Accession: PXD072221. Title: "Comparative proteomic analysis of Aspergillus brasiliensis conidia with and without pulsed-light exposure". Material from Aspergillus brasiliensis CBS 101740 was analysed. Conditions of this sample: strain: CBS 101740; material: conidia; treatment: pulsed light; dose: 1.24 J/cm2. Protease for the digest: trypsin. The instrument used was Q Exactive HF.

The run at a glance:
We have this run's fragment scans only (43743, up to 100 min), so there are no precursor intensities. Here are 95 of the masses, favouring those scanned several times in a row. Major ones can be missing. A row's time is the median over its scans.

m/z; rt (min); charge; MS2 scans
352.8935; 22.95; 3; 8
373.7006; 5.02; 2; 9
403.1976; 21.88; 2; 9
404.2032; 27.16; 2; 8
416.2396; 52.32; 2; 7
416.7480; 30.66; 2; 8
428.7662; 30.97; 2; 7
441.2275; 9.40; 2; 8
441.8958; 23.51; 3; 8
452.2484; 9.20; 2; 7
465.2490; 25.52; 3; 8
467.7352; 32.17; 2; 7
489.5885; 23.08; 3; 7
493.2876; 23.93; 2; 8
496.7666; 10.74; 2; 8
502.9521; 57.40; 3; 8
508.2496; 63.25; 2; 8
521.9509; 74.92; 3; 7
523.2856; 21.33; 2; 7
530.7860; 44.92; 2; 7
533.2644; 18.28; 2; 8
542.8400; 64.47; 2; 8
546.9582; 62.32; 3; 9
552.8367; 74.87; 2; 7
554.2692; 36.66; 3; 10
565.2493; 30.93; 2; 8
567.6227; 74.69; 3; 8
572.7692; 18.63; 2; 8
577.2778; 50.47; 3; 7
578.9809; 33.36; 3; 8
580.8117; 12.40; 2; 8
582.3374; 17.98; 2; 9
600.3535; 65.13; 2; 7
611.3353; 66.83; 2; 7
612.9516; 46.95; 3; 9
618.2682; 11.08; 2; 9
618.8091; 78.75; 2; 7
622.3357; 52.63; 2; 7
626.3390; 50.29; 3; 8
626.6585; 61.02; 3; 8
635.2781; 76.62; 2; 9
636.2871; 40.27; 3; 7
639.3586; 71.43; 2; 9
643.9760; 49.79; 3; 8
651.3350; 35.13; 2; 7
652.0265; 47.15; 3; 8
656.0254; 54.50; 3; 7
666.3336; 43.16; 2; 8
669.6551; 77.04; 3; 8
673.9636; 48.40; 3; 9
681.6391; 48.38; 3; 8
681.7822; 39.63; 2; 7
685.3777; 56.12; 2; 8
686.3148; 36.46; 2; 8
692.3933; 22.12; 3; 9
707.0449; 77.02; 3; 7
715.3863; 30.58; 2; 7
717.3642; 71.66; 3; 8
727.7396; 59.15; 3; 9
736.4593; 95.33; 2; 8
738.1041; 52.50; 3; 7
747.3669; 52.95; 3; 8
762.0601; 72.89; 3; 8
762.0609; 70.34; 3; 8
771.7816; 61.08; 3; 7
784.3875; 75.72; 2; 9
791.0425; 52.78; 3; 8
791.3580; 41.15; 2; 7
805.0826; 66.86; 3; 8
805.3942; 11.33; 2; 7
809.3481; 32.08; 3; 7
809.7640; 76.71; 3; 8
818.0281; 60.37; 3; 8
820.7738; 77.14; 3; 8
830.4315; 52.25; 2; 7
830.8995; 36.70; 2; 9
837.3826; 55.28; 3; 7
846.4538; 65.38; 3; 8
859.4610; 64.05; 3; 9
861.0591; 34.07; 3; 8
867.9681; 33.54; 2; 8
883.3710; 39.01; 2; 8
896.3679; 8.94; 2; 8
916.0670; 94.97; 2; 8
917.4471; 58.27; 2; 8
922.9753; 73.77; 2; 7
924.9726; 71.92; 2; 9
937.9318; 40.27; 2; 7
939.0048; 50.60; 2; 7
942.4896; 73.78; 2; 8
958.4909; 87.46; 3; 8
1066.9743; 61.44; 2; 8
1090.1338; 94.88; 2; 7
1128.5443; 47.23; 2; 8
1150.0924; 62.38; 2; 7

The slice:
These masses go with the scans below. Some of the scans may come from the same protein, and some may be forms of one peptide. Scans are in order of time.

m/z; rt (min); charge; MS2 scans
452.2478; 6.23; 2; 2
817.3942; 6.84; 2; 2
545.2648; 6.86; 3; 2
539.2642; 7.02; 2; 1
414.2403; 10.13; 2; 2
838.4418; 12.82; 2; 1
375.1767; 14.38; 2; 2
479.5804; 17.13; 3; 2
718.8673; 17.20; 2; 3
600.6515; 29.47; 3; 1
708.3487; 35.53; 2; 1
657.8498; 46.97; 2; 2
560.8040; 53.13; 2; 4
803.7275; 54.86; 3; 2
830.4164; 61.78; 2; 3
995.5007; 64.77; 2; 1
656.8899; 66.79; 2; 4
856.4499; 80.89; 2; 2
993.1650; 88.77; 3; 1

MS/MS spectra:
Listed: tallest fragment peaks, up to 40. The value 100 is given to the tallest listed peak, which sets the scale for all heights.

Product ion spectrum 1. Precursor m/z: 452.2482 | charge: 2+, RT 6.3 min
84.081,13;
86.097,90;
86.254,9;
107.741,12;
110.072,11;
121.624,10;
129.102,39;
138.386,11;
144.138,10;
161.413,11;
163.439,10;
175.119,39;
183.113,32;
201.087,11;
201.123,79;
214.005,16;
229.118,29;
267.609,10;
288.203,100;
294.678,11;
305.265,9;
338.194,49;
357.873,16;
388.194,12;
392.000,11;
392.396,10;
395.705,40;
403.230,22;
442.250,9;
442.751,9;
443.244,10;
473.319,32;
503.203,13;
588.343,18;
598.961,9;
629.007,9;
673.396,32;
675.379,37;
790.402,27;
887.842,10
Ranked matches:
- LDSGKDLR (prob. 98%)
From: Histidine kinase/HSP90-like ATPase domain-containing protein (ASPBRDRAFT_131464, A0A1L9UCE4)
Explained peaks:
- 84.081: immonium K-NH3
- 86.097: immonium L/I
- 175.119: y1
- 201.123: a2
- 229.118: b2
- 288.203: y2
- 294.678: y5++
- 338.194: y6++
- 395.705: y7++
- 403.230: y3
- 443.244: parent-H2O++
- 588.343: y5
- 675.379: y6
- 790.402: y7

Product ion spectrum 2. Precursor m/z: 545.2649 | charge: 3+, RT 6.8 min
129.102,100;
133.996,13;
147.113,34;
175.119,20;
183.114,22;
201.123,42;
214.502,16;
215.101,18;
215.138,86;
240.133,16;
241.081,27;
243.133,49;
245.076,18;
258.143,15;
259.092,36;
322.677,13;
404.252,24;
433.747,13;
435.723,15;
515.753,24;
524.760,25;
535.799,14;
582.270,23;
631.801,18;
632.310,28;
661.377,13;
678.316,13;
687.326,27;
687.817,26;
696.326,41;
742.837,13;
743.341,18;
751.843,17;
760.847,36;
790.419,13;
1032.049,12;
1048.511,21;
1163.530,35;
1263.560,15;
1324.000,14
Ranked matches:
- IEEVDEEEEKKEK (prob. 99%)
From: Histidine kinase/HSP90-like ATPase domain-containing protein (ASPBRDRAFT_131464, A0A1L9UCE4)
Explained peaks:
- 129.102: y1-H2O
- 147.113: y1
- 215.101: int(VD)
- 215.138: a2
- 241.081: int(EE-H2O)
- 243.133: b2
- 245.076: int(DE)
- 258.143: y2-H2O
- 259.092: int(EE)
- 322.677: y5-NH3++
- 404.252: y3
- 515.753: y8-H2O++
- 524.760: y8++
- 582.270: y9++
- 631.801: y10++
- 661.377: y5
- 687.326: y11-H2O++
- 687.817: y11-NH3++
- 696.326: y11++
- 751.843: y12-H2O++
- 760.847: y12++
- 790.419: y6
- 1048.511: y8
- 1163.530: y9

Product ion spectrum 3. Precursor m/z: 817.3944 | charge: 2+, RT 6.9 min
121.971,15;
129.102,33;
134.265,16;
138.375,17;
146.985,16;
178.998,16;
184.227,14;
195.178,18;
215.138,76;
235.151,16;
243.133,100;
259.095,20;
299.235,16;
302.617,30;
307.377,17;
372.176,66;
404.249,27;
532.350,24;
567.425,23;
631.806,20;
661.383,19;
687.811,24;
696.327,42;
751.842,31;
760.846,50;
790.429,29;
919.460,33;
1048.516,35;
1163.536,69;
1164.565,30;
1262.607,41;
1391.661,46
Same neutral mass as scan 2, in a different charge state and at about the same time. Recurring here: scan 2's y3, y5, y6, y8, y9, y10++, y11++ and y12++.
Ranked matches:
- IEEVDEEEEKKEK (prob. 99%)
From: Histidine kinase/HSP90-like ATPase domain-containing protein (ASPBRDRAFT_131464, A0A1L9UCE4)
Explained peaks:
- 129.102: y1-H2O
- 215.138: a2
- 243.133: b2
- 372.176: b3
- 404.249: y3
- 532.350: y4
- 631.806: y10++
- 661.383: y5
- 687.811: y11-NH3++
- 696.327: y11++
- 751.842: y12-H2O++
- 760.846: y12++
- 790.429: y6
- 919.460: y7
- 1048.516: y8
- 1163.536: y9
- 1262.607: y10
- 1391.661: y11

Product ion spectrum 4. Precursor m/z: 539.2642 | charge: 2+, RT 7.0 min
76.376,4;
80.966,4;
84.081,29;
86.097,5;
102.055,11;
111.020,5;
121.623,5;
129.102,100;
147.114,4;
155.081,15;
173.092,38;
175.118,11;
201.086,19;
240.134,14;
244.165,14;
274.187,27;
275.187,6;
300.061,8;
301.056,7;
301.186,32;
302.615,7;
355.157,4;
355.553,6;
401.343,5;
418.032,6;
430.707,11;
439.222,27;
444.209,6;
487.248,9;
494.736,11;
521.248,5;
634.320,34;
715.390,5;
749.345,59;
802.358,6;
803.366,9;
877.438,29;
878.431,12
Ranked matches:
- AEKDFGEGPK (prob. 99%)
From: Small ribosomal subunit protein uS10 domain-containing protein (ASPBRDRAFT_42462, A0A1L9UM08)
Explained peaks:
- 84.081: immonium K-NH3
- 102.055: immonium E
- 129.102: y1-H2O
- 147.114: y1
- 155.081: int(GP)
- 173.092: a2
- 201.086: b2
- 244.165: y2
- 301.186: y3
- 430.707: y8-NH3++
- 439.222: y8++
- 444.209: b4
- 487.248: y5
- 494.736: y9-H2O++
- 634.320: y6
- 749.345: y7
- 877.438: y8

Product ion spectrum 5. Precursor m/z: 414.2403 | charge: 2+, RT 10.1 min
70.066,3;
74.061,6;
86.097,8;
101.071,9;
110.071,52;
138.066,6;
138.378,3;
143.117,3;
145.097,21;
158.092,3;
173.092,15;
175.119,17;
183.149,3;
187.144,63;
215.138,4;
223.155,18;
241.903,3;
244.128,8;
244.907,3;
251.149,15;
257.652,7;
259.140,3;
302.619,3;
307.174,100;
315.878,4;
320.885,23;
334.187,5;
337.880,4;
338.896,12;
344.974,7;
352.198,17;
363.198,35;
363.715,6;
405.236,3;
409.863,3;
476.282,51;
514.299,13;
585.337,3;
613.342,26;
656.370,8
Ranked matches:
- TLHISTR (prob. 99%)
From: Small ribosomal subunit protein uS10 domain-containing protein (ASPBRDRAFT_42462, A0A1L9UM08)
Explained peaks:
- 74.061: a1
- 86.097: immonium L/I
- 110.071: immonium H
- 158.092: y1-NH3
- 175.119: y1
- 187.144: a2
- 215.138: b2
- 223.155: int(LH-CO)
- 251.149: int(LH)
- 259.140: y2-NH3
- 307.174: y5++
- 334.187: b3-H2O
- 352.198: b3
- 363.198: y3
- 363.715: y6++
- 405.236: parent-H2O++
- 476.282: y4
- 613.342: y5
Probable second peptide in the scan: TAAAPIER, 2+, precursor 414.73. Ions: b2 173.092, b3 244.128, y4 514.299, y5 585.337, y6 656.370

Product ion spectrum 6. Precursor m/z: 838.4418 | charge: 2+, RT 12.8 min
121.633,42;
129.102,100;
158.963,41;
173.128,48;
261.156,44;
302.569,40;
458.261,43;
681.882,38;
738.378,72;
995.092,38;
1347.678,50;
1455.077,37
Ranked matches:
- TVKESKIEEEELNK (prob. 90%)
From: Histidine kinase/HSP90-like ATPase domain-containing protein (ASPBRDRAFT_131464, A0A1L9UCE4)
Explained peaks:
- 129.102: y1-H2O
- 173.128: a2
- 261.156: y2
- 458.261: b4
- 738.378: y12++
- 1347.678: y11

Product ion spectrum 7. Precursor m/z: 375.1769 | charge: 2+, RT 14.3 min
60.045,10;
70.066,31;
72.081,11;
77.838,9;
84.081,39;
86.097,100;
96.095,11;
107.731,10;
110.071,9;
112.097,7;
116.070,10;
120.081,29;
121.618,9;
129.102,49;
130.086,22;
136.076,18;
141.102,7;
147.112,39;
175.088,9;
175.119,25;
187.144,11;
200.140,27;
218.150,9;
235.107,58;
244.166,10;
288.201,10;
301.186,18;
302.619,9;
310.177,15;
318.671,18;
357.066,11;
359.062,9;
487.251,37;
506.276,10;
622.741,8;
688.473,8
Relative to scan 4, the neutral mass is about 328.17 Da lighter. The peaks in common include scan 4's y1, y2, y3 and y5.
Ranked matches:
- DFGEGPK (prob. 75%)
- anything else (prob. 25%)
From: Small ribosomal subunit protein uS10 domain-containing protein (ASPBRDRAFT_42462, A0A1L9UM08), if the peptide is right
Explained peaks:
- 70.066: immonium P
- 84.081: immonium K-NH3
- 120.081: immonium F
- 129.102: y1-H2O
- 130.086: y1-NH3
- 147.112: y1
- 235.107: a2
- 244.166: y2
- 301.186: y3
- 487.251: y5

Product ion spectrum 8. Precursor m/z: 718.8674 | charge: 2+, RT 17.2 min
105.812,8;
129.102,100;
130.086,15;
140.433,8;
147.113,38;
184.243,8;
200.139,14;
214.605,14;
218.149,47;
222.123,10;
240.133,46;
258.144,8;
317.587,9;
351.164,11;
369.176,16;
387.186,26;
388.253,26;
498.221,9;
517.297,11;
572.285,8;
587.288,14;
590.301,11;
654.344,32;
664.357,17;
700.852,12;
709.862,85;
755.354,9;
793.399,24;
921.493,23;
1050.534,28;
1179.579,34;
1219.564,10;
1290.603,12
Ranked matches:
- EKEEKEFEGLAK (prob. 99%)
From: Histidine kinase/HSP90-like ATPase domain-containing protein (ASPBRDRAFT_131464, A0A1L9UCE4)
Explained peaks:
- 129.102: y1-H2O
- 130.086: y1-NH3
- 147.113: y1
- 200.139: y2-H2O
- 218.149: y2
- 240.133: b2-H2O
- 258.144: b2
- 369.176: b3-H2O
- 387.186: b3
- 388.253: y4
- 498.221: b4-H2O
- 517.297: y5
- 590.301: y10++
- 654.344: y11++
- 664.357: y6
- 709.862: parent-H2O++
- 755.354: b6-H2O
- 793.399: y7
- 921.493: y8
- 1050.534: y9
- 1179.579: y10
- 1219.564: b10
- 1290.603: b11

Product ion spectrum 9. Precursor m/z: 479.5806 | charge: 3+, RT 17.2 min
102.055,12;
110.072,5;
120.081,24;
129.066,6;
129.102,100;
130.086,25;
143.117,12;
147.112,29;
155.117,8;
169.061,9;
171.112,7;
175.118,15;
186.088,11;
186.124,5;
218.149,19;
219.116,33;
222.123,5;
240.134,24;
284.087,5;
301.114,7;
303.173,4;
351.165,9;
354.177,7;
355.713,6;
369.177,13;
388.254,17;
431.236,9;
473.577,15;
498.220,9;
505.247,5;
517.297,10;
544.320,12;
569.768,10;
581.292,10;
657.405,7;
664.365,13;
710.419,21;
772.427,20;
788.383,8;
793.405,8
The same neutral mass as scan 8, at another charge and at about the same time. Recurring here: that scan's y1, y2, y4, y5, y6 and y7.
Ranked matches:
- EKEEKEFEGLAK (prob. 99%)
From: Histidine kinase/HSP90-like ATPase domain-containing protein (ASPBRDRAFT_131464, A0A1L9UCE4)
Explained peaks:
- 102.055: a1
- 120.081: immonium F
- 129.102: y1-H2O
- 130.086: y1-NH3
- 147.112: y1
- 218.149: y2
- 240.134: b2-H2O
- 369.177: b3-H2O
- 388.254: y4
- 473.577: parent-H2O+++
- 498.220: b4-H2O
- 517.297: y5
- 581.292: y10-H2O++
- 664.365: y6
- 793.405: y7

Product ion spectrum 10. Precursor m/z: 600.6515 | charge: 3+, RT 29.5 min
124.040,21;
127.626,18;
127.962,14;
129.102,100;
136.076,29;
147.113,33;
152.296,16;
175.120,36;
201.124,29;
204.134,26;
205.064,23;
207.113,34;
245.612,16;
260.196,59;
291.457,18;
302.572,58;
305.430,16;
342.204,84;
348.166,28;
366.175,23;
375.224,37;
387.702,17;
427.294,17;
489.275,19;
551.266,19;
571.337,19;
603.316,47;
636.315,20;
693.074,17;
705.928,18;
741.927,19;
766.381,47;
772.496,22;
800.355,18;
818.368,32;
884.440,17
Ranked matches: none found

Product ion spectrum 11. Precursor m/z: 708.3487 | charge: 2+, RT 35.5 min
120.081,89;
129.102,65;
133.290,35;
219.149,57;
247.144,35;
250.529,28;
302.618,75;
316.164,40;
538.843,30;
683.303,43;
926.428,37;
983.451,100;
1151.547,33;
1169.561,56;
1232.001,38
Ranked matches:
- VFSVGTAASSGYNR (prob. 90%)
From: Trehalase (ASPBRDRAFT_120012, A0A1L9US54)
Explained peaks:
- 120.081: immonium F
- 219.149: a2
- 247.144: b2
- 316.164: b3-H2O
- 683.303: y6
- 926.428: y9
- 983.451: y10
- 1151.547: y12-H2O
- 1169.561: y12

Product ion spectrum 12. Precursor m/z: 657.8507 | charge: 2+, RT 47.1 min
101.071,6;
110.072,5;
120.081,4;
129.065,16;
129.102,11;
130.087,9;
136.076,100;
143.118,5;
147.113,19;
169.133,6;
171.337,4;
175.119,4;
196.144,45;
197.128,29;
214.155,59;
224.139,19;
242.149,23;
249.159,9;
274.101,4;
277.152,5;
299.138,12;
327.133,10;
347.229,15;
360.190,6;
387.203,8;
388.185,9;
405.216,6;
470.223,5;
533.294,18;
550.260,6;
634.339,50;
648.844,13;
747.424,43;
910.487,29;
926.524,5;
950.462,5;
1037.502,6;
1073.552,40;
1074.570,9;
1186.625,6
Ranked matches:
- QIYYITGESIK (prob. 99%)
From: Histidine kinase/HSP90-like ATPase domain-containing protein (ASPBRDRAFT_131464, A0A1L9UCE4)
Explained peaks:
- 101.071: a1
- 129.102: y1-H2O
- 130.087: y1-NH3
- 136.076: immonium Y
- 147.113: y1
- 214.155: a2
- 224.139: b2-H2O
- 242.149: b2
- 249.159: int(IY-CO)
- 274.101: int(GES)
- 277.152: int(IY)
- 299.138: int(YY-CO)
- 327.133: int(YY)
- 347.229: y3
- 387.203: b3-H2O
- 388.185: b3-NH3
- 405.216: b3
- 533.294: y5
- 550.260: b4-H2O
- 634.339: y6
- 648.844: parent-H2O++
- 747.424: y7
- 910.487: y8
- 950.462: b8-H2O
- 1037.502: b9-H2O
- 1073.552: y9
- 1186.625: y10

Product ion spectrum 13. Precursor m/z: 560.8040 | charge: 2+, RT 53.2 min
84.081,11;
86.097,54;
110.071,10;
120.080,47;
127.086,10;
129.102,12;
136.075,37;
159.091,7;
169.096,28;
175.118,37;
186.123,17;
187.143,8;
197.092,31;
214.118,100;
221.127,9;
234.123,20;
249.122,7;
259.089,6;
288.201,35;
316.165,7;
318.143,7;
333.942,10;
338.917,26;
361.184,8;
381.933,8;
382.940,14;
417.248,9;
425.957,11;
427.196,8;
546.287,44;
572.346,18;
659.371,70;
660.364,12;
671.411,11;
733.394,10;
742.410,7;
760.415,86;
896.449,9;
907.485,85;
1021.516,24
Ranked matches: no reliable match

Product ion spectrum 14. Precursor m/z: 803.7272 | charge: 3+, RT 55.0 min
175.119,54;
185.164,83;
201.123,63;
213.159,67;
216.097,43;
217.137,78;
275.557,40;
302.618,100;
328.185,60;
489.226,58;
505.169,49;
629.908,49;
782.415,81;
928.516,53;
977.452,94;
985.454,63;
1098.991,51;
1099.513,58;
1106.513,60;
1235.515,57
Ranked matches:
- LVDITKDFELEESEEEKAER (prob. 90%)
From: Histidine kinase/HSP90-like ATPase domain-containing protein (ASPBRDRAFT_131464, A0A1L9UCE4)
Explained peaks:
- 175.119: y1
- 185.164: a2
- 213.159: b2
- 328.185: b3
- 489.226: y8++
- 977.452: y8
- 1098.991: y18++
- 1106.513: y9
- 1235.515: y10

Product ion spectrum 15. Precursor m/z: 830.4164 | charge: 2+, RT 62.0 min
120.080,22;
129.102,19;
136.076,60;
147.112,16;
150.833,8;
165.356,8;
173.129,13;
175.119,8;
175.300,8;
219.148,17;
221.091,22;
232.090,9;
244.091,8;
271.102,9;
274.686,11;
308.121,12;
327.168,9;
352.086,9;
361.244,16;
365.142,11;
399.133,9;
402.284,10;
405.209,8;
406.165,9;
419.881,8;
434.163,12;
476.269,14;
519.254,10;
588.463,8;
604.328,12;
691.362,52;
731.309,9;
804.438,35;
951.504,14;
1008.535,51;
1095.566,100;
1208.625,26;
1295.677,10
Ranked matches:
- YGSGSLSGFISQDTLK (prob. 99%)
From: saccharopepsin (ASPBRDRAFT_203769, A0A1L9UWL2)
Explained peaks:
- 120.080: immonium F
- 129.102: y1-H2O
- 136.076: immonium Y
- 147.112: y1
- 221.091: b2
- 232.090: int(SGS)
- 244.091: int(QD)
- 308.121: b3
- 361.244: y3
- 365.142: b4
- 405.209: int(LSGF)
- 434.163: b5-H2O
- 476.269: y4
- 604.328: y5
- 691.362: y6
- 804.438: y7
- 951.504: y8
- 1008.535: y9
- 1095.566: y10
- 1208.625: y11
- 1295.677: y12

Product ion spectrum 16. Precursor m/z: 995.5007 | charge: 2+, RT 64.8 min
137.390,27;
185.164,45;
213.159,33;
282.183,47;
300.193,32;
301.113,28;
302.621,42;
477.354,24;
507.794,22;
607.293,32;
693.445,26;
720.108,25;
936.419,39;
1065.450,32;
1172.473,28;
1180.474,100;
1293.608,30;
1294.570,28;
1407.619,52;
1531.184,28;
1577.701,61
Ranked matches:
- LVSLGLNIDEEAETTEEK (prob. 90%)
From: Histidine kinase/HSP90-like ATPase domain-containing protein (ASPBRDRAFT_131464, A0A1L9UCE4)
Explained peaks:
- 185.164: a2
- 213.159: b2
- 282.183: b3-H2O
- 300.193: b3
- 607.293: y5
- 936.419: y8
- 1065.450: y9
- 1180.474: y10
- 1407.619: y12
- 1577.701: y14

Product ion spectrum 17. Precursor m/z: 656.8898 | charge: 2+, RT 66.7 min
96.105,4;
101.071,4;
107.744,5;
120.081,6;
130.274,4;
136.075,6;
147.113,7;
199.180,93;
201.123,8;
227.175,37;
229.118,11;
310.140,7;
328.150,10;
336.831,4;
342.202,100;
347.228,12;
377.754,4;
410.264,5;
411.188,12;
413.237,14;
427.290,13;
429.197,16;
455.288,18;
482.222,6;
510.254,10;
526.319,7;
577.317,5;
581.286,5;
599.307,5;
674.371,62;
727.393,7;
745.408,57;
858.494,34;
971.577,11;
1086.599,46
Ranked matches:
- LIDLLAPTETVK (prob. 99%)
From: Small ribosomal subunit protein uS10 domain-containing protein (ASPBRDRAFT_42462, A0A1L9UM08)
Explained peaks:
- 147.113: y1
- 199.180: a2
- 201.123: int(TV)
- 227.175: b2
- 229.118: int(ID)
- 310.140: int(PTE-H2O)
- 328.150: int(PTE)
- 342.202: b3
- 347.228: y3
- 413.237: int(DLLA)
- 427.290: a4
- 429.197: int(PTET)
- 455.288: b4
- 577.317: y5
- 674.371: y6
- 727.393: y7-H2O
- 745.408: y7
- 858.494: y8
- 971.577: y9
- 1086.599: y10

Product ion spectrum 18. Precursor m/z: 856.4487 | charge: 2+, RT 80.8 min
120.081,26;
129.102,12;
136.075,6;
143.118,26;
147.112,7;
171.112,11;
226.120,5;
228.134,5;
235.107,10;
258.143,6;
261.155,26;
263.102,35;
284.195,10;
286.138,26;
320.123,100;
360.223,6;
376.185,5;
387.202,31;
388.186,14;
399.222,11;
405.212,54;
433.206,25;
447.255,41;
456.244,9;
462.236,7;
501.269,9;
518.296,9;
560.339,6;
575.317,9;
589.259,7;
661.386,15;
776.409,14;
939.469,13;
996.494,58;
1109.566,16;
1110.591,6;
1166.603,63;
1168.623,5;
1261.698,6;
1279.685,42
Ranked matches:
- FDGILGLGYDTISVNK (prob. 99%)
From: saccharopepsin (ASPBRDRAFT_203769, A0A1L9UWL2)
Explained peaks:
- 120.081: immonium F
- 129.102: y1-H2O
- 136.075: immonium Y
- 143.118: int(GI-CO)
- 147.112: y1
- 171.112: int(GI)
- 228.134: int(GLG)
- 235.107: a2
- 261.155: y2
- 263.102: b2
- 284.195: int(GIL)
- 286.138: int(DGI)
- 320.123: b3
- 360.223: y3
- 399.222: int(DGIL)
- 405.212: a4
- 433.206: b4
- 447.255: y4
- 560.339: y5
- 661.386: y6
- 776.409: y7
- 939.469: y8
- 996.494: y9
- 1166.603: y11
- 1279.685: y12

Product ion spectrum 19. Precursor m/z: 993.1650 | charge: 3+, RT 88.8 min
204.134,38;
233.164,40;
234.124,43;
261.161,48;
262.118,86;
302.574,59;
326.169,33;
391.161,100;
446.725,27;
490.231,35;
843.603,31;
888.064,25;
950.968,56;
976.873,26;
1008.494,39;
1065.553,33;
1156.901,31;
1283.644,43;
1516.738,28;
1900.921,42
Ranked matches:
- NFEVLFLVDPIDEYAFTQLKEFDGK (prob. 90%)
From: Histidine kinase/HSP90-like ATPase domain-containing protein (ASPBRDRAFT_131464, A0A1L9UCE4)
Explained peaks:
- 204.134: y2
- 233.164: int(LF-CO)
- 234.124: a2
- 261.161: int(LF)
- 262.118: b2
- 326.169: int(DPI)
- 391.161: b3
- 490.231: b4
- 950.968: y16++
- 1008.494: y17++
- 1065.553: y9
- 1283.644: y11
- 1900.921: y16

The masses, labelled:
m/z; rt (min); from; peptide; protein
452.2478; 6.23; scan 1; LDSGKDLR; Histidine kinase/HSP90-like ATPase domain-containing protein (A0A1L9UCE4)
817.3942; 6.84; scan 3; IEEVDEEEEKKEK; Histidine kinase/HSP90-like ATPase domain-containing protein (A0A1L9UCE4)
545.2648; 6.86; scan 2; IEEVDEEEEKKEK; Histidine kinase/HSP90-like ATPase domain-containing protein (A0A1L9UCE4)
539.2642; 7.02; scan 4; AEKDFGEGPK; Small ribosomal subunit protein uS10 domain-containing protein (A0A1L9UM08)
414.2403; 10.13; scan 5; TLHISTR; Small ribosomal subunit protein uS10 domain-containing protein (A0A1L9UM08)
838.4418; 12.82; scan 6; TVKESKIEEEELNK; Histidine kinase/HSP90-like ATPase domain-containing protein (A0A1L9UCE4)
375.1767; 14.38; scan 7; DFGEGPK (uncertain); Small ribosomal subunit protein uS10 domain-containing protein (A0A1L9UM08), if the peptide is right
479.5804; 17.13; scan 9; EKEEKEFEGLAK; Histidine kinase/HSP90-like ATPase domain-containing protein (A0A1L9UCE4)
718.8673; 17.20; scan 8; EKEEKEFEGLAK; Histidine kinase/HSP90-like ATPase domain-containing protein (A0A1L9UCE4)
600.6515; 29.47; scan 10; unknown; -
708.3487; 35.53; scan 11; VFSVGTAASSGYNR; Trehalase (A0A1L9US54)
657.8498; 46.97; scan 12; QIYYITGESIK; Histidine kinase/HSP90-like ATPase domain-containing protein (A0A1L9UCE4)
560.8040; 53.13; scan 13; unknown; -
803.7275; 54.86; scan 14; LVDITKDFELEESEEEKAER; Histidine kinase/HSP90-like ATPase domain-containing protein (A0A1L9UCE4)
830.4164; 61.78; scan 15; YGSGSLSGFISQDTLK; saccharopepsin (A0A1L9UWL2)
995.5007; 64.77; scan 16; LVSLGLNIDEEAETTEEK; Histidine kinase/HSP90-like ATPase domain-containing protein (A0A1L9UCE4)
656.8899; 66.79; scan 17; LIDLLAPTETVK; Small ribosomal subunit protein uS10 domain-containing protein (A0A1L9UM08)
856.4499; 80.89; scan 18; FDGILGLGYDTISVNK; saccharopepsin (A0A1L9UWL2)
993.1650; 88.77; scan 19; NFEVLFLVDPIDEYAFTQLKEFDGK; Histidine kinase/HSP90-like ATPase domain-containing protein (A0A1L9UCE4)

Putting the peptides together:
- Scans 1, 2, 3, 6, 8, 9, 12, 14, 16 and 19: 8 peptides of Histidine kinase/HSP90-like ATPase domain-containing protein (ASPBRDRAFT_131464, A0A1L9UCE4). These scans cover residues 56-63, 237-249, 253-266, 464-474, 489-513, 515-546 and 665-682 of its 702 residues.
- Scans 4, 5 and 17: 3 peptides of Small ribosomal subunit protein uS10 domain-containing protein (ASPBRDRAFT_42462, A0A1L9UM08). These scans cover residues 6-15, 59-65 and 87-98 of its 116 residues. Scan 7 may belong here too.
- Scans 15 and 18: 2 peptides of saccharopepsin (ASPBRDRAFT_203769, A0A1L9UWL2). These scans cover residues 146-161 and 188-203 of its 398 residues.